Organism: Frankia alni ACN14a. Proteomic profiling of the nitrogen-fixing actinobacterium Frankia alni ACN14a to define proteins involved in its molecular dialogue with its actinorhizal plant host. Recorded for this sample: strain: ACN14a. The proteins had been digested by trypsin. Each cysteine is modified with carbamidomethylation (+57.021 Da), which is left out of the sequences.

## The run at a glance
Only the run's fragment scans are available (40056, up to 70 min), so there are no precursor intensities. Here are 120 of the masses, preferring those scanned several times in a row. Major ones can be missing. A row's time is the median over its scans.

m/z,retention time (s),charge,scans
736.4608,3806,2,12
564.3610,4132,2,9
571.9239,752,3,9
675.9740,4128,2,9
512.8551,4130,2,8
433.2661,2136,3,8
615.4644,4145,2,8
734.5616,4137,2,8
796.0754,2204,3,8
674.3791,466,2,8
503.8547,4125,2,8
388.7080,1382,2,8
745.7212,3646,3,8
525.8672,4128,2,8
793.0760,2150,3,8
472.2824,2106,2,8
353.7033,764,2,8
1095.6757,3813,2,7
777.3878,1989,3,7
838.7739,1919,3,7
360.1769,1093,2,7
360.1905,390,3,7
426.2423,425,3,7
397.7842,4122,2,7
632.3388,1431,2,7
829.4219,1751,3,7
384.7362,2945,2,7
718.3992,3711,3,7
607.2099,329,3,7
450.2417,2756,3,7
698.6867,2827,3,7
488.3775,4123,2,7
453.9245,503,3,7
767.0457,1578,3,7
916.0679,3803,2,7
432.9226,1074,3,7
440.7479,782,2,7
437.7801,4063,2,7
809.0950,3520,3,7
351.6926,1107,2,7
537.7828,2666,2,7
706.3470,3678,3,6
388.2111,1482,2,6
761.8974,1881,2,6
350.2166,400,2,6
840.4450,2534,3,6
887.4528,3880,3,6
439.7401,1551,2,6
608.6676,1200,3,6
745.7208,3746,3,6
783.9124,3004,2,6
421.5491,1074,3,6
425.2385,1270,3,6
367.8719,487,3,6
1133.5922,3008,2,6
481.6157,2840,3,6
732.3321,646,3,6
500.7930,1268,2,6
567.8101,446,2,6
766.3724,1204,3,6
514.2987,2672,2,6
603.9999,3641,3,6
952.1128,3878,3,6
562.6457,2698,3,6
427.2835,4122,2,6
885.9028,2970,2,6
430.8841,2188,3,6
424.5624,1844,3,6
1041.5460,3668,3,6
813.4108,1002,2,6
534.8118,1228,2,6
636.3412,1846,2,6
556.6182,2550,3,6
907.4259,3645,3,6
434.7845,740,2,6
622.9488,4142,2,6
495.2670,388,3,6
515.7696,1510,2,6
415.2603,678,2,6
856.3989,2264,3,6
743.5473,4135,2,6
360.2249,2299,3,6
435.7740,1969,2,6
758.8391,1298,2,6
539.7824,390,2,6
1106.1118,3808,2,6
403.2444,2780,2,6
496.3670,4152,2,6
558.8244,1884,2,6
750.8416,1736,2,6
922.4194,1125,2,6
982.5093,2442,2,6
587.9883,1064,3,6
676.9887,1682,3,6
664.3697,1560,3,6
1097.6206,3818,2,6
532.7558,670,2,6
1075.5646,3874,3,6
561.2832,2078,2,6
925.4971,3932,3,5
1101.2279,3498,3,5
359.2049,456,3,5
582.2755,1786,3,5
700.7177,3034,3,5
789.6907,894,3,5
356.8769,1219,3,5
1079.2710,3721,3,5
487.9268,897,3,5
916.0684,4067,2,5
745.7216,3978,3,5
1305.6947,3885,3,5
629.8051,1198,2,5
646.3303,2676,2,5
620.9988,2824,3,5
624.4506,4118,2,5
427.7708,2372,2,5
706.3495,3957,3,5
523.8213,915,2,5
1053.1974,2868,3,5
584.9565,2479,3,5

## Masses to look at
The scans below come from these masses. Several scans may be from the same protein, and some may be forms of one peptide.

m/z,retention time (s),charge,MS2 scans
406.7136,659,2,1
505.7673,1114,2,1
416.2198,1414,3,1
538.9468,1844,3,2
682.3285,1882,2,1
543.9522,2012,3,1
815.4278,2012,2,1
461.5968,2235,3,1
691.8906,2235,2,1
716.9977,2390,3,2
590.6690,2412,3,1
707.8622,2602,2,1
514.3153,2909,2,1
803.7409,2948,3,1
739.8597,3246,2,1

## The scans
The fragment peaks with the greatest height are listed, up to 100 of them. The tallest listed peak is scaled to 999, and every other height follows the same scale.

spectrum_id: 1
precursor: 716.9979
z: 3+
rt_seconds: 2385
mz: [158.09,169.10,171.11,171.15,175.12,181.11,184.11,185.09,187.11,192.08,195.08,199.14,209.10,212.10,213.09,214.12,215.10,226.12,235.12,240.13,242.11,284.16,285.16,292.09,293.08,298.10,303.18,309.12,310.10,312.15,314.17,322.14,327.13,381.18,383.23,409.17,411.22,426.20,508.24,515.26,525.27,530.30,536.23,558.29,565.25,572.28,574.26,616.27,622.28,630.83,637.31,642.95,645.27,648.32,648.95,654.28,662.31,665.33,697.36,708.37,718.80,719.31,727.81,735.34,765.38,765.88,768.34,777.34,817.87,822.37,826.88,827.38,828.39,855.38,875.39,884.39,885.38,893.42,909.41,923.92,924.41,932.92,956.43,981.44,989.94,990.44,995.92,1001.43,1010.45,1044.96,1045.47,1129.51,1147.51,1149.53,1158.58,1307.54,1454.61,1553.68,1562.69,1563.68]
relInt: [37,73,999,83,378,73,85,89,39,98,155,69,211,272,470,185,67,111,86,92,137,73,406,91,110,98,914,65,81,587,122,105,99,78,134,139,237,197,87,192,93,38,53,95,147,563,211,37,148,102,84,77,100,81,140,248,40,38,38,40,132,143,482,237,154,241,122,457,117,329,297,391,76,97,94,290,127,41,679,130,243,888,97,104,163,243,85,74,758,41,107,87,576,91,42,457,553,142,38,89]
Ranking:
* AVNPDVVFCHTSSYGPDGAR (99%)
Fragment assignments:
y1-NH3: 158.09
b2: 171.11
VV-CO internal: 171.15
y1: 175.12
NP-CO internal: 184.11
PD-CO internal: 185.09
DV-CO internal: 187.11
VV internal: 199.14
NP internal: 212.10
PD internal: 213.09
VN internal: 214.12
DV internal: 215.10
b3: 285.16
CH internal: 298.10
y3: 303.18
PDV internal: 312.15
DVV internal: 314.17
NPD internal: 327.13
PDVV internal: 411.22
VNPD internal: 426.20
y5: 515.26
PDVVF internal: 558.29
y11-H2O 2+: 565.25
y6: 572.28
y11 2+: 574.26
y17 3+: 622.28
y12-H2O 2+: 645.27
y12 2+: 654.28
y13-H2O 2+: 718.80
y13 2+: 727.81
y7: 735.34
y14-H2O 2+: 768.34
y14 2+: 777.34
b15 2+: 817.87
y8: 822.37
y15 2+: 826.88
y15 2+ M+1: 827.38
y16-H2O 2+: 875.39
y16 2+: 884.39
y9: 909.41
y17-NH3 2+: 924.41
y17 2+: 932.92
y18 2+: 989.94
y18 2+ M+1: 990.44
y10: 1010.45
y11-H2O: 1129.51
y11: 1147.51
y12: 1307.54
y13: 1454.61
y14: 1553.68

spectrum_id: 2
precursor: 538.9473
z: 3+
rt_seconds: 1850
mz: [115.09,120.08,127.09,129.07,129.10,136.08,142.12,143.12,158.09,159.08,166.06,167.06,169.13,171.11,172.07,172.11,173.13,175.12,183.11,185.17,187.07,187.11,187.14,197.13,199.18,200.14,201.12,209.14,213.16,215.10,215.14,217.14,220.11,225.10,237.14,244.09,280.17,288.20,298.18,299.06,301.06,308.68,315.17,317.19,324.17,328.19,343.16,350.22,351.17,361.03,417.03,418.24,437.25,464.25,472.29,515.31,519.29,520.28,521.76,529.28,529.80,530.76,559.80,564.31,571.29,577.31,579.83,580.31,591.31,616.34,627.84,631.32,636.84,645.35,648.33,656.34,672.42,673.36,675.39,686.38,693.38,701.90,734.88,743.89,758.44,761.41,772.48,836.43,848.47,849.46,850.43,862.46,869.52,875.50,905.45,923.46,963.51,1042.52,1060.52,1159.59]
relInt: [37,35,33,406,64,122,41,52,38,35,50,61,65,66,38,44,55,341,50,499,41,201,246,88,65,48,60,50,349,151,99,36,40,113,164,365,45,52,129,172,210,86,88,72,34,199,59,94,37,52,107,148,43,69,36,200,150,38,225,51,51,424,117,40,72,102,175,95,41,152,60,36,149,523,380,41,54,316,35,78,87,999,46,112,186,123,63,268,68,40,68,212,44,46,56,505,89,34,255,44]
Ranking:
* GADVLVHSYGPTTAAR (99%)
Fragment assignments:
b2: 129.07
imm. Y: 136.08
y1-NH3: 158.09
y1: 175.12
b3: 244.09
y6 2+: 308.68
a4: 315.17
y3: 317.19
VHS internal: 324.17
DVL internal: 328.19
b4: 343.16
LVH internal: 350.22
y4: 418.24
LVHS internal: 437.25
y5: 519.29
y10-H2O 2+: 521.76
y10 2+: 530.76
y6: 616.34
y12-H2O 2+: 627.84
y12 2+: 636.84
y7-NH3: 656.34
y7: 673.36
y13 2+: 686.38
y14-H2O 2+: 734.88
y14 2+: 743.89
y8: 836.43
y9-H2O: 905.45
y9: 923.46
y10-H2O: 1042.52
y10: 1060.52
y11: 1159.59
Probable second peptide in the scan: ITTIGSSELR/2 at m/z 538.80, with b2 215.14, y2 288.20, y5 591.31, y6 648.33, y8 862.46, y9 963.51

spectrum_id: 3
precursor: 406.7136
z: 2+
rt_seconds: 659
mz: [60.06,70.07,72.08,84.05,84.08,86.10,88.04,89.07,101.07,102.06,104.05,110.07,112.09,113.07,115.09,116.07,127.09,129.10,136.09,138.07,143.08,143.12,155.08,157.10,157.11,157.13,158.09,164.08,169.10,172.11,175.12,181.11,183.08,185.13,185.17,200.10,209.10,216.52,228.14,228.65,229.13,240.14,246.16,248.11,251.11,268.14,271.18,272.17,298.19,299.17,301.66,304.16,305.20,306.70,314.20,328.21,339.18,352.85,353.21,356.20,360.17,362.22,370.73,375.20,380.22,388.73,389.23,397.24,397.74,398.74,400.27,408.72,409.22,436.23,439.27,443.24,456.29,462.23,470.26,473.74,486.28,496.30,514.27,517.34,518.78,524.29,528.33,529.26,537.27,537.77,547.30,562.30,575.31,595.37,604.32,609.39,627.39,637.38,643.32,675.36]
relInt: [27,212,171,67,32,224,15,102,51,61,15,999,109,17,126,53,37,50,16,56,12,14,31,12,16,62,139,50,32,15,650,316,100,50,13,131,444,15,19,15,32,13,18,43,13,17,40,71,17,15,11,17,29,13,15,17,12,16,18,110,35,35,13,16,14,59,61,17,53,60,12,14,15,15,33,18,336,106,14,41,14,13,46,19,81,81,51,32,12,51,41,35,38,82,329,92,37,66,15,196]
Ranking:
* HAGGIMAR (99%)
Fragment assignments:
imm. L/I: 86.10
imm. M: 104.05
imm. H: 110.07
imm. R-NH3: 112.09
y1-H2O: 157.11
y1-NH3: 158.09
y1: 175.12
a2: 181.11
b2: 209.10
GGI internal: 228.14
y2-NH3: 229.13
y2: 246.16
b3-H2O: 248.11
AGGI internal: 299.17
y3-NH3: 360.17
b5: 436.23
y5: 547.30
y6: 604.32
y7: 675.36
Probable second peptide in the scan: AQRPALR/2 at m/z 406.25, with b2 200.10, b3 356.20, y4 456.29, b5 524.29, b6 637.38

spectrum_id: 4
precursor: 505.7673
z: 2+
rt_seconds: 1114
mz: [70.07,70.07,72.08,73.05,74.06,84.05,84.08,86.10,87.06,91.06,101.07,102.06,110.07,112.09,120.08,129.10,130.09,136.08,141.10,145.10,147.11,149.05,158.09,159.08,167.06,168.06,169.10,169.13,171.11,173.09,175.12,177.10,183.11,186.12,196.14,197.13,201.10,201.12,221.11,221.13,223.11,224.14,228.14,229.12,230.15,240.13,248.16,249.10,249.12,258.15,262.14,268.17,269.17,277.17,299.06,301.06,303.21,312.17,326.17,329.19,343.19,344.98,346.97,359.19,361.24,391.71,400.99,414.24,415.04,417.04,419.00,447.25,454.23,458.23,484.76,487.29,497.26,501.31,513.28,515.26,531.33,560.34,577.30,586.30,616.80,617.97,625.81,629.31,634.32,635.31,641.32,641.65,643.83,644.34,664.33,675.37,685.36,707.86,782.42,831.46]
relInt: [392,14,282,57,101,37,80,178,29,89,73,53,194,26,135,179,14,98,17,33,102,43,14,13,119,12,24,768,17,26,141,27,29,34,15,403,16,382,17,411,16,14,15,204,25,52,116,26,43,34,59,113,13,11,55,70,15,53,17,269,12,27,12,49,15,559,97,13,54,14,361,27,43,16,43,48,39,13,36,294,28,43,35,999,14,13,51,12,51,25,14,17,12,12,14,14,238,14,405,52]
Ranking:
* VEPVAGEPGR (99%)
Fragment assignments:
imm. P: 70.07
imm. V: 72.08
imm. E-H2O: 84.05
imm. E: 102.06
imm. R-NH3: 112.09
y1-NH3: 158.09
PV-CO internal: 169.13
VA internal: 171.11
y1: 175.12
PV internal: 197.13
a2: 201.12
VAG internal: 228.14
b2: 229.12
y5-H2O 2+: 249.12
PVA internal: 268.17
y3-NH3: 312.17
b3: 326.17
y3: 329.19
y7 2+: 343.19
y8 2+: 391.71
PVAGE internal: 454.23
y4: 458.23
y5: 515.26
y6: 586.30
b7-H2O: 664.33
y7: 685.36
y8: 782.42

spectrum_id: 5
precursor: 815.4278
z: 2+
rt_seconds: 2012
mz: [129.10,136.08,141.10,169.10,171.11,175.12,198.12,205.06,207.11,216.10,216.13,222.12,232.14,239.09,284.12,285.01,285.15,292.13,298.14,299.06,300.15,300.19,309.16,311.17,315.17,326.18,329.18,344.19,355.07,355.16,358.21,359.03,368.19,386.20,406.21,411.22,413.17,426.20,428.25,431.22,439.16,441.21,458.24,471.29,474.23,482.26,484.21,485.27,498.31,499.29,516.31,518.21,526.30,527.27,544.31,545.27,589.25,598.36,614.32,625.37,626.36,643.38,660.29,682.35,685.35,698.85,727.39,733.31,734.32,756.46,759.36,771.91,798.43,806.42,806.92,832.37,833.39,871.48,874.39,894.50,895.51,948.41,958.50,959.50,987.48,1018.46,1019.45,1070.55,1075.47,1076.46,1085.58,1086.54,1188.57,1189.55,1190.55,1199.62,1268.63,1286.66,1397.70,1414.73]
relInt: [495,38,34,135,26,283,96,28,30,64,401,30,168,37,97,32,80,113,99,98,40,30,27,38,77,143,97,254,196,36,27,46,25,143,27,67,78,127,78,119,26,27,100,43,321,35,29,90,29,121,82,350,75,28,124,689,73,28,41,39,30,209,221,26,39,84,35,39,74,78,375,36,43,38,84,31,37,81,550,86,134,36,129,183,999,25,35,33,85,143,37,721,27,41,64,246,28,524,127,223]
Ranking:
* SKQSLVLDVDSPEGR (99%)
Fragment assignments:
y1: 175.12
b2-H2O: 198.12
QS internal: 216.10
b2: 216.13
y2: 232.14
PEG internal: 284.12
SLV internal: 300.19
QSL-H2O internal: 311.17
b3-H2O: 326.18
QSL internal: 329.18
b3: 344.19
QSLV internal: 428.25
b4: 431.22
y4-NH3: 441.21
y4: 458.24
a5: 516.31
b5-H2O: 526.30
b5: 544.31
y5: 545.27
b6-H2O: 625.37
b6: 643.38
y6: 660.29
y13-H2O 2+: 698.85
b7: 756.46
y7: 759.36
y14 2+: 771.91
parent-H2O 2+: 806.42
b8: 871.48
y8: 874.39
y9: 987.48
b10: 1085.58
y10: 1086.54
y11: 1199.62
y12-H2O: 1268.63
y12: 1286.66
y13-NH3: 1397.70
Probable second peptide in the scan: AYGM(+15.99)LGADVSGDPSDR/2 at m/z 813.86, with b3 292.13, b4 439.16, y4 474.23, y7 733.31, y8 832.37, y11 1075.47

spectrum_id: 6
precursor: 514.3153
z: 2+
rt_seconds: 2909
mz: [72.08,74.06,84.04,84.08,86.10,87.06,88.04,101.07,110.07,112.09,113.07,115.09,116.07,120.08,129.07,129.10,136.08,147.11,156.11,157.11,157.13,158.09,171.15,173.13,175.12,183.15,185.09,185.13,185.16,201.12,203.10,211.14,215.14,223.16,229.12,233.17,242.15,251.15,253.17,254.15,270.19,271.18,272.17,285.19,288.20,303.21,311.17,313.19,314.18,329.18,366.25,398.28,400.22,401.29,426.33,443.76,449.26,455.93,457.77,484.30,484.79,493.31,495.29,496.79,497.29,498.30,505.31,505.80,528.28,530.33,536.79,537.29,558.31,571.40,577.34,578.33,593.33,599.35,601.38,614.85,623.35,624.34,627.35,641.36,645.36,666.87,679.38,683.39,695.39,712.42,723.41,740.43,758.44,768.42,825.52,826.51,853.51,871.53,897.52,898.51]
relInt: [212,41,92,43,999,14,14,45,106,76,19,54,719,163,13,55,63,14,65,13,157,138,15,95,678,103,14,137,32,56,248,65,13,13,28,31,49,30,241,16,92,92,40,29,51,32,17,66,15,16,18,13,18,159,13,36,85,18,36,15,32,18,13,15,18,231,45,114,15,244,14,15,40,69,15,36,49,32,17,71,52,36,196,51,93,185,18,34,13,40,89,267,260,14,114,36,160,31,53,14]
Ranking:
* LRLDELLR (99%)
Fragment assignments:
imm. E-H2O: 84.04
imm. L/I: 86.10
imm. D: 88.04
imm. R-NH3: 112.09
y1-H2O: 157.11
y1-NH3: 158.09
y1: 175.12
LD-CO internal: 201.12
LD internal: 229.12
b2-NH3: 253.17
b2: 270.19
y2-NH3: 271.18
y2: 288.20
b5 2+: 314.18
b3-NH3: 366.25
y3: 401.29
y7-NH3 2+: 449.26
y7 2+: 457.77
b4: 498.30
parent-H2O 2+: 505.31
parent-NH3 2+: 505.80
y4: 530.33
a5: 599.35
b5: 627.35
y5: 645.36
b6-NH3: 723.41
b6: 740.43
y6: 758.44
a7: 825.52
b7: 853.51
y7-NH3: 897.52

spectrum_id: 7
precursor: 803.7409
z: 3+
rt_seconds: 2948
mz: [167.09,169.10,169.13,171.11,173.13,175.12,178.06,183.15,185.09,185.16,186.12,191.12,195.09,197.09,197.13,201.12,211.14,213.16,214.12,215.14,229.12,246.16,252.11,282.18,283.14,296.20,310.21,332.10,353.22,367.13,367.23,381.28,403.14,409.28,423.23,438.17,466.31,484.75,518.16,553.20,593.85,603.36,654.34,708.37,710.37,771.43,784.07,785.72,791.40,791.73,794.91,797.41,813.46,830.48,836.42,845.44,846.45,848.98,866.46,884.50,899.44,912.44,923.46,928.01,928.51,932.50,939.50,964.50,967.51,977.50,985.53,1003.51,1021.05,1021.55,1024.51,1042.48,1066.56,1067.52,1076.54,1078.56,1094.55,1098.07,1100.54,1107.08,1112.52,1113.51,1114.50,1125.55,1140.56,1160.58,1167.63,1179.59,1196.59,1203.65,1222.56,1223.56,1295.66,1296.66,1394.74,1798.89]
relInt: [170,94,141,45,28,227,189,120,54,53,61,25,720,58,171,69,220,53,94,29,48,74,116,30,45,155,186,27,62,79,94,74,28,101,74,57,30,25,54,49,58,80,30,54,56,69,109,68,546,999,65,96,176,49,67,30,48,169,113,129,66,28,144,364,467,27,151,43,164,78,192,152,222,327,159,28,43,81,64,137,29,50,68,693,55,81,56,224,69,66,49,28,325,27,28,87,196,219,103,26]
Ranking:
* GHGDADSAAGGPVESLRFPLQGLR selected as M+2 (90%)
Fragment assignments:
a2: 167.09
y1: 175.12
b2: 195.09
b3: 252.11
AGGP internal: 283.14
b4: 367.13
b5: 438.17
b6: 553.20
y10 2+: 593.85
y23 3+: 784.07
parent-NH3 3+: 797.41
y15 2+: 813.46
y16 2+: 848.98
y17 2+: 884.50
y18 2+: 928.01
y18 2+ M+1: 928.51
y19 2+: 985.53
y20 2+: 1021.05
y20 2+ M+1: 1021.55
y21 2+: 1078.56
y22-H2O 2+: 1098.07
y22 2+: 1107.08

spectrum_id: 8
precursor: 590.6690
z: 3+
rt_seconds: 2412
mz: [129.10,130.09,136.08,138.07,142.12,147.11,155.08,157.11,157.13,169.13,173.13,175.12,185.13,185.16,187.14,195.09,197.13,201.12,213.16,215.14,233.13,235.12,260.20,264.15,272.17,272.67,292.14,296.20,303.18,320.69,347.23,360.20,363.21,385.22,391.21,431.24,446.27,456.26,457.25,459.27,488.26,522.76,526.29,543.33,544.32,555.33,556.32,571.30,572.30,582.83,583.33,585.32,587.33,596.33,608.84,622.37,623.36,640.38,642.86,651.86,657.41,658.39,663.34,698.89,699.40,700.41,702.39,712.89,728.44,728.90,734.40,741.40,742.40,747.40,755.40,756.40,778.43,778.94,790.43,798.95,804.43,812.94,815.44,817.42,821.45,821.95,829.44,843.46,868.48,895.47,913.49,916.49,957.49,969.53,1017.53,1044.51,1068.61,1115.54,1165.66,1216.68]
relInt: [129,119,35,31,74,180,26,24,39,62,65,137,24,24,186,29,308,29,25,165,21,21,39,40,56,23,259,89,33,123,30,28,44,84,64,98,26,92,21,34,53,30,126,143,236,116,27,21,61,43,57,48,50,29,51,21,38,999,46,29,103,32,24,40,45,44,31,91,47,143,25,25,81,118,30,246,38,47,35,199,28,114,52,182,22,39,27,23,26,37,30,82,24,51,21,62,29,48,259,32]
Ranking:
* ITVPGHPVTLDPPATVR (99%)
Fragment assignments:
PG internal: 155.08
y1-H2O: 157.11
TV-CO internal: 173.13
y1: 175.12
a2: 187.14
GH internal: 195.09
b2-H2O: 197.13
TV internal: 201.12
b2: 215.14
HP internal: 235.12
y5 2+: 272.17
PGH internal: 292.14
b3-H2O: 296.20
b6 2+: 303.18
y6 2+: 320.69
VPGH internal: 391.21
y4: 446.27
PGHPV internal: 488.26
y10-NH3 2+: 526.29
y5: 543.33
y11 2+: 583.33
b6-H2O: 587.33
y6-H2O: 622.37
y6-NH3: 623.36
y6: 640.38
y12-H2O 2+: 642.86
y12 2+: 651.86
b7: 702.39
y14 2+: 728.90
y7: 755.40
y15 2+: 778.43
y8: 868.48
y9: 969.53
y10: 1068.61
y11: 1165.66
Probable second peptide in the scan: RLDAVPGADRLPYSLK/3 at m/z 591.00, with y1 147.11, y2 260.20, y3 347.23, b3 385.22, b4 456.26, b5 555.33, b9 895.47, y11 1216.68

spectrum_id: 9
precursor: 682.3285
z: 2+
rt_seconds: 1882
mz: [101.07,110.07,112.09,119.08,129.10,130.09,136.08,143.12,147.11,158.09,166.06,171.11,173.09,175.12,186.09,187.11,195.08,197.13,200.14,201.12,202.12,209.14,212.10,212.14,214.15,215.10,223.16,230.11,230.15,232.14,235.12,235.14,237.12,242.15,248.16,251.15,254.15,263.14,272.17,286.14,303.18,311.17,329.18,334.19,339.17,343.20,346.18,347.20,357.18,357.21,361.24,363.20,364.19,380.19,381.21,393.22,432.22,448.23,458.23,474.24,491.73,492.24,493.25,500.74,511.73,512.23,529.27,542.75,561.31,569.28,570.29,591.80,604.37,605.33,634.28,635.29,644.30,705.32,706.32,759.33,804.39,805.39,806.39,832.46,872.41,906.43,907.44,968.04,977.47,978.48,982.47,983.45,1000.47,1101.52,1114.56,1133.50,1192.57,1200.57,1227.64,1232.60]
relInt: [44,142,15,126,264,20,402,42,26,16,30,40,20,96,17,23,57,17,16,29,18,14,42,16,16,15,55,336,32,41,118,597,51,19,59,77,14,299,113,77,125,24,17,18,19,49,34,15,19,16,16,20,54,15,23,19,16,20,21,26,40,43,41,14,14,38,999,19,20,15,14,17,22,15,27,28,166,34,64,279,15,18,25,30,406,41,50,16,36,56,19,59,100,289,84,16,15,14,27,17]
Ranking:
* YVTQLDDPEAGR (99%)
Fragment assignments:
imm. Q: 101.07
imm. R-NH3: 112.09
imm. Y: 136.08
y1-NH3: 158.09
y1: 175.12
VT internal: 201.12
TQ-CO internal: 202.12
TQ-H2O internal: 212.10
QL-CO internal: 214.15
TQ internal: 230.11
y2: 232.14
a2: 235.14
QL internal: 242.15
b2: 263.14
y3: 303.18
VTQ-H2O internal: 311.17
VTQ internal: 329.18
TQL internal: 343.20
b3-H2O: 346.18
QLD internal: 357.18
b3: 364.19
y4: 432.22
TQLD internal: 458.23
b4-H2O: 474.24
y9-H2O 2+: 491.73
b4: 492.24
y9 2+: 500.74
y5: 529.27
y10-NH3 2+: 542.75
y11-H2O 2+: 591.80
b5: 605.33
y6: 644.30
y7: 759.33
y8: 872.41
y9-NH3: 983.45
y9: 1000.47
y10: 1101.52

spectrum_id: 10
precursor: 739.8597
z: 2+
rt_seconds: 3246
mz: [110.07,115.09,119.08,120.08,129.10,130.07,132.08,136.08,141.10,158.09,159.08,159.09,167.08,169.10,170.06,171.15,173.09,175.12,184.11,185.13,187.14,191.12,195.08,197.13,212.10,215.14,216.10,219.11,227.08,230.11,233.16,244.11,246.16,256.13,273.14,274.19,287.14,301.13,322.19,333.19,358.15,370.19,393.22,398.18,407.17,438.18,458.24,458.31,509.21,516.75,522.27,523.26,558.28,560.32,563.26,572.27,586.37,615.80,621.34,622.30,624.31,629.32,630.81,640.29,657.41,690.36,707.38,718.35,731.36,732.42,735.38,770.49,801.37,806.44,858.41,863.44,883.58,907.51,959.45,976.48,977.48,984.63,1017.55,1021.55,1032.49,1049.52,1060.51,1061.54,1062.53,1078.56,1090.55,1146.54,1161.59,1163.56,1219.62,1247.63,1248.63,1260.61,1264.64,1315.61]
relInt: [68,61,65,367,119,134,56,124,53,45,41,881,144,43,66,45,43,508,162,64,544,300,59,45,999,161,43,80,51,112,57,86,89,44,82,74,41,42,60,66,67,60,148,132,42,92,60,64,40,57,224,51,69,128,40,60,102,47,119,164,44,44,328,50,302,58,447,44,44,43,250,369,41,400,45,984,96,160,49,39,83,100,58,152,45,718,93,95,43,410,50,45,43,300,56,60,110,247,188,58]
Ranking:
* AFPNWGANVEAFR (99%)
Fragment assignments:
imm. F: 120.08
y1-NH3: 158.09
imm. W: 159.09
y1: 175.12
PN-CO internal: 184.11
a2: 191.12
PN internal: 212.10
b2: 219.11
WG internal: 244.11
NW-CO internal: 273.14
NW internal: 301.13
y2: 322.19
NWG internal: 358.15
y3: 393.22
PNW internal: 398.18
y9-NH3 2+: 516.75
y4: 522.27
y5: 621.34
y11-NH3 2+: 622.30
y11 2+: 630.81
y6-NH3: 718.35
y6: 735.38
y8: 863.44
y9-NH3: 1032.49
y9: 1049.52
y10-NH3: 1146.54
y10: 1163.56
y11: 1260.61
Probable second peptide in the scan: KTNDVAGDGTTTATILAQALVR/3 at m/z 739.40, with y2 274.19, y4 458.31, y5 586.37, b6 629.32, y6 657.41, y7 770.49, b8 801.37, y8 883.58, b10 959.45

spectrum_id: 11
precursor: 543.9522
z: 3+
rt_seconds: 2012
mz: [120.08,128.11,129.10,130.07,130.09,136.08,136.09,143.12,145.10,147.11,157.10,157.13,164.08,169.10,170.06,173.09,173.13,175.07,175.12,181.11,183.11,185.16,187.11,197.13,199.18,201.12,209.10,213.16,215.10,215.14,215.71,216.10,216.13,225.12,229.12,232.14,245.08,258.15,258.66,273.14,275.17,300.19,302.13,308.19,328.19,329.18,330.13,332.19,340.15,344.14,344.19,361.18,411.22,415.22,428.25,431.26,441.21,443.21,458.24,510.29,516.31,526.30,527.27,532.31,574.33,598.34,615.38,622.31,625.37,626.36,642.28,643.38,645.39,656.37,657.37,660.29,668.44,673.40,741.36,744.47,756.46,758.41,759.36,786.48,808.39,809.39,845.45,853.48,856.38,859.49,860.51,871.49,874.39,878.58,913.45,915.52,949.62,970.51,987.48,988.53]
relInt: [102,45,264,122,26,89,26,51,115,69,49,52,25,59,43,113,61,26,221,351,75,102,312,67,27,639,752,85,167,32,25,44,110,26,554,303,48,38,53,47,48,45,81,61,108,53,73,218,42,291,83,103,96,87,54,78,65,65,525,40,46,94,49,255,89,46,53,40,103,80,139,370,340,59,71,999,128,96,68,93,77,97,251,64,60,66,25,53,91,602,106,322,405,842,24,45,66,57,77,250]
Same neutral mass as scan 5, at another charge and at about the same time. The peaks in common include scan 5's b8, y1, y2, y4, y6, y7, y8 and y9.
Ranking:
* SKQSLVLDVDSPEGR (99%)
Fragment assignments:
y1: 175.12
b2: 216.13
y2: 232.14
y5 2+: 273.14
SLV internal: 300.19
VDS internal: 302.13
VLD internal: 328.19
QSL internal: 329.18
DVD internal: 330.13
b3: 344.19
y3: 361.18
QSLV internal: 428.25
y4-NH3: 441.21
y4: 458.24
b5-H2O: 526.30
a6: 615.38
b6-H2O: 625.37
y6-H2O: 642.28
b6: 643.38
y6: 660.29
b7: 756.46
y7: 759.36
b8-H2O: 853.48
y8-H2O: 856.38
b8: 871.49
y8: 874.39
y9: 987.48
Probable second peptide in the scan: VEDVLTVGQK/2 at m/z 544.30, with y1 147.11, b2 229.12, y2 275.17, y3 332.19, b3 344.14, y4 431.26, b4 443.21, y5 532.31, y6 645.39, y8 859.49, y9 988.53

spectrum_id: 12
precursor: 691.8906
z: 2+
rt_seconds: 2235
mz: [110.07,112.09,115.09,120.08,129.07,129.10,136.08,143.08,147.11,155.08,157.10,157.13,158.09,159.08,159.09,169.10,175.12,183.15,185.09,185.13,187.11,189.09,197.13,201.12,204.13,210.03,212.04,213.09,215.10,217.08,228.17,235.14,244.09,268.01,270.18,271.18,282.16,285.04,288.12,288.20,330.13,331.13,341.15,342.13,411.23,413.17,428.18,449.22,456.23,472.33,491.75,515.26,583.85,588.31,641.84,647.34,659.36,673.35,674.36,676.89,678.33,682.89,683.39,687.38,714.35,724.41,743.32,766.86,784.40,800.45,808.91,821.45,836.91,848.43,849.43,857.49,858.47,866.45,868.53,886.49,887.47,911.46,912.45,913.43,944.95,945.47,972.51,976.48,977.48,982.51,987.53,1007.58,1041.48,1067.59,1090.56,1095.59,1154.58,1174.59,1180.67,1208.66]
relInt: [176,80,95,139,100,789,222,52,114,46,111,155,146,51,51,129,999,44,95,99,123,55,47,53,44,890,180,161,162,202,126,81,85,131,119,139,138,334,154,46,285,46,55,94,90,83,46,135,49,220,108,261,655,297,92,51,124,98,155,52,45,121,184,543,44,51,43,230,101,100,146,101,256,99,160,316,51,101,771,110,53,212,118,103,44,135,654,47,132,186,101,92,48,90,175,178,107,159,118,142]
Ranking:
* SEAARPAVEALLR (99%)
Fragment assignments:
imm. R-NH3: 112.09
y1-NH3: 158.09
y1: 175.12
a2: 189.09
b2: 217.08
y2-NH3: 271.18
b3: 288.12
y2: 288.20
b4-H2O: 341.15
b9 2+: 456.23
y4: 472.33
b10 2+: 491.75
b5: 515.26
y11 2+: 583.85
parent-H2O 2+: 682.89
parent-NH3 2+: 683.39
y8: 868.53
b9: 911.46
b10: 982.51
b11: 1095.59
a12: 1180.67
b12: 1208.66

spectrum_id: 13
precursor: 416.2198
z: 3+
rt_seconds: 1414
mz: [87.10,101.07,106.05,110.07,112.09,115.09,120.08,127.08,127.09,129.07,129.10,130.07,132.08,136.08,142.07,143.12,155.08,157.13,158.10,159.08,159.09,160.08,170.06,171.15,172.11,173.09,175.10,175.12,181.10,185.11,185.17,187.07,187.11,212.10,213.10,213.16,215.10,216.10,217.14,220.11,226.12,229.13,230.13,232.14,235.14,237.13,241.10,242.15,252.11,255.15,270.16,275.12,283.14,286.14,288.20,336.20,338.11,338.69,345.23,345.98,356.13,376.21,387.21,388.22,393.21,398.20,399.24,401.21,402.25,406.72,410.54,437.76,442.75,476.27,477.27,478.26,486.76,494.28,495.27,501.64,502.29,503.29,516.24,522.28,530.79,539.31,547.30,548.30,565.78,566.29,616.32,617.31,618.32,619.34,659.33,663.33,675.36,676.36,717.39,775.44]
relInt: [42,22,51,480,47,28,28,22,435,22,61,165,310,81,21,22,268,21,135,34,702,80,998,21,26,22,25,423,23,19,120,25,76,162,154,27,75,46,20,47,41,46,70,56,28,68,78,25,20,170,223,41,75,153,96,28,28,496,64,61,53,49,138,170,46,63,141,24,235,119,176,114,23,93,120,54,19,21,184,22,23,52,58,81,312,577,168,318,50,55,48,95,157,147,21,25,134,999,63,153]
Ranking:
* WADVVHHNLR (99%)
Fragment assignments:
imm. H: 110.07
imm. R-NH3: 112.09
y1-NH3: 158.10
AD-CO internal: 159.08
imm. W: 159.09
y1: 175.12
AD internal: 187.07
DV-CO internal: 187.11
DV internal: 215.10
a2: 230.13
VH internal: 237.13
HN internal: 252.11
y4 2+: 270.16
HH internal: 275.12
ADV internal: 286.14
y2: 288.20
VVH internal: 336.20
y5 2+: 338.69
y6 2+: 388.22
y3: 402.25
parent-NH3 3+: 410.54
y7 2+: 437.76
y8 2+: 495.27
y4-NH3: 522.28
y9 2+: 530.79
y4: 539.31
y5-NH3: 659.33
y5: 676.36
y6: 775.44

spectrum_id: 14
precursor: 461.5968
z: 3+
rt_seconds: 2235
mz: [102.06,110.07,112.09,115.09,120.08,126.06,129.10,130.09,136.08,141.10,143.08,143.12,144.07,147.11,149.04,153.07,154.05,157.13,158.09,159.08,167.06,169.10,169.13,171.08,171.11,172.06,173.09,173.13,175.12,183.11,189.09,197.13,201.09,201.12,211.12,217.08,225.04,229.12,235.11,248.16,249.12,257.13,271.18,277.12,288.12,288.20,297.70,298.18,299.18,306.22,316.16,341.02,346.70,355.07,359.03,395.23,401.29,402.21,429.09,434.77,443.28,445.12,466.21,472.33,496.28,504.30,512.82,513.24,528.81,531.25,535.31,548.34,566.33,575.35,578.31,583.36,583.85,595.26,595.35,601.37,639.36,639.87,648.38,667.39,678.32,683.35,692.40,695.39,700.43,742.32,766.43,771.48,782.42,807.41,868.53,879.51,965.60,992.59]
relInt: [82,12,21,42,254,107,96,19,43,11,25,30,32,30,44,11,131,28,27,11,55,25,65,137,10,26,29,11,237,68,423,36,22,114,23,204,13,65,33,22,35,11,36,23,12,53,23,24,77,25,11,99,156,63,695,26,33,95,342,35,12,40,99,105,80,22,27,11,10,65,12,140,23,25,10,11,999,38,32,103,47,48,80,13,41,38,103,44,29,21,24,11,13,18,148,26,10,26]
Same neutral mass as scan 12, in a different charge state and at about the same time. Recurring here: that scan's b2, b3, y1, y2, y4, y8 and y11 2+.
Ranking:
* SEAARPAVEALLR (99%)
Fragment assignments:
imm. E: 102.06
imm. R-NH3: 112.09
AA-CO internal: 115.09
PA-CO internal: 141.10
AA internal: 143.08
AV-CO internal: 143.12
y1-NH3: 158.09
PA internal: 169.10
AV internal: 171.11
EA-CO internal: 173.09
y1: 175.12
a2: 189.09
EA internal: 201.09
b2: 217.08
b5-H2O 2+: 249.12
y2-NH3: 271.18
b3: 288.12
y2: 288.20
AAR internal: 299.18
y3: 401.29
y8 2+: 434.77
y4: 472.33
y9-NH3 2+: 504.30
y9 2+: 512.82
y10 2+: 548.34
y11-NH3 2+: 575.35
y5-H2O: 583.36
y11 2+: 583.85
y5: 601.37
y12-NH3 2+: 639.87
y12 2+: 648.38
b7: 683.35
y6: 700.43
b8: 782.42
y8: 868.53
Probable second peptide in the scan: LDPVTFTK/2 at m/z 460.76, with y1 147.11, b2 229.12, y2 248.16, y3 395.23, y4 496.28, y5 595.35, y6 692.40

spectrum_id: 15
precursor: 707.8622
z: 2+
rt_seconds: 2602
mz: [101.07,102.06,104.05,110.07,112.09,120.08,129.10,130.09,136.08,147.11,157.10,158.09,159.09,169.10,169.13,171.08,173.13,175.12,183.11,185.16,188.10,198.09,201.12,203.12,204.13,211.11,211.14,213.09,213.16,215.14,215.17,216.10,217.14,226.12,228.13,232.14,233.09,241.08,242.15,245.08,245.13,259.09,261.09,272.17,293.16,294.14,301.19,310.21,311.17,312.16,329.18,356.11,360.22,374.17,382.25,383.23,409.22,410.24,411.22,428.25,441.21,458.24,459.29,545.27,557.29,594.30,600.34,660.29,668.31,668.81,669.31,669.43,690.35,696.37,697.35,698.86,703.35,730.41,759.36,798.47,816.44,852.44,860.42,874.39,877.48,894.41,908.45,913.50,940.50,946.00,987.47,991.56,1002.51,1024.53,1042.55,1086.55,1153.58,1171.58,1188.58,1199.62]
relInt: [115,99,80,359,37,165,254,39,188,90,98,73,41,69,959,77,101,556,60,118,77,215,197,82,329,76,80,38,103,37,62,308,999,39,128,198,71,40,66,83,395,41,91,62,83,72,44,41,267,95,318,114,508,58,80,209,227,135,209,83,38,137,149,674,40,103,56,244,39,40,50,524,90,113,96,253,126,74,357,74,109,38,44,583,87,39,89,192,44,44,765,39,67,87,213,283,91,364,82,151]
Compared with scan 11, this peptide measures about 215.12 Da lighter. Recurring here: scan 11's y1, y2, y4, y6, y7, y8 and y9. Shifted by that mass: scan 11's b6 to 428.25 (b4 here).
Ranking:
* QSLVLDVDSPEGR (99%)
Fragment assignments:
a1: 101.07
imm. E: 102.06
imm. R-NH3: 112.09
y1-NH3: 158.09
y1: 175.12
a2: 188.10
b2-H2O: 198.09
b2: 216.10
y2: 232.14
a3: 301.19
b3-H2O: 311.17
b3-NH3: 312.16
b3: 329.18
b4-H2O: 410.24
b4-NH3: 411.22
b4: 428.25
y4-NH3: 441.21
y4: 458.24
y5: 545.27
y6: 660.29
parent-H2O 2+: 698.86
y7: 759.36
b8-H2O: 852.44
y8: 874.39
y9: 987.47
y10: 1086.55
y11: 1199.62
Probable second peptide in the scan: LMEEDEPLVGVGK/2 at m/z 708.36, with y1 147.11, y2 204.13, b2 245.13, y4 360.22, y5 459.29, y7 669.43, y8 798.47, y9 913.50, y10 1042.55, y11 1171.58

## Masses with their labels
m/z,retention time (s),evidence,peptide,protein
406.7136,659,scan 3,HAGGIMAR,Acyl-CoA transferases/carnitine dehydratase (Q0RGR9)
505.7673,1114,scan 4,VEPVAGEPGR,Acyl-CoA transferases/carnitine dehydratase (Q0RGR9)
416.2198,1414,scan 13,WADVVHHNLR,Acyl-CoA transferases/carnitine dehydratase (Q0RGR9)
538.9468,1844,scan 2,GADVLVHSYGPTTAAR,Acyl-CoA transferases/carnitine dehydratase (Q0RGR9)
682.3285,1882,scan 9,YVTQLDDPEAGR,Acyl-CoA transferases/carnitine dehydratase (Q0RGR9)
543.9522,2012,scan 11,SKQSLVLDVDSPEGR,Acyl-CoA transferases/carnitine dehydratase (Q0RGR9)
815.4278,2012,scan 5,SKQSLVLDVDSPEGR,Acyl-CoA transferases/carnitine dehydratase (Q0RGR9)
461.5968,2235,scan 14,SEAARPAVEALLR,Acyl-CoA transferases/carnitine dehydratase (Q0RGR9)
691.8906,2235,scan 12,SEAARPAVEALLR,Acyl-CoA transferases/carnitine dehydratase (Q0RGR9)
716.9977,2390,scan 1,AVNPDVVFCHTSSYGPDGAR,Acyl-CoA transferases/carnitine dehydratase (Q0RGR9)
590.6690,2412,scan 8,ITVPGHPVTLDPPATVR,Acyl-CoA transferases/carnitine dehydratase (Q0RGR9)
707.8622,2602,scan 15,QSLVLDVDSPEGR,Acyl-CoA transferases/carnitine dehydratase (Q0RGR9)
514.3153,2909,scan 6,LRLDELLR,Acyl-CoA transferases/carnitine dehydratase (Q0RGR9)
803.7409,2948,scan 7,GHGDADSAAGGPVESLRFPLQGLR selected as M+2,Acyl-CoA transferases/carnitine dehydratase (Q0RGR9)
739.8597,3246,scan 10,AFPNWGANVEAFR,Acyl-CoA transferases/carnitine dehydratase (Q0RGR9)

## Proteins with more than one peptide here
- Scans 1, 2, 3, 4, 5, 6, 7, 8, 9, 10, 11, 12, 13, 14 and 15: 13 peptides of Acyl-CoA transferases/carnitine dehydratase (FRAAL4675, Q0RGR9). These scans cover residues 72-110, 282-302, 340-368, 397-420, 447-456, 478-500 and 516-535 of its 790 residues.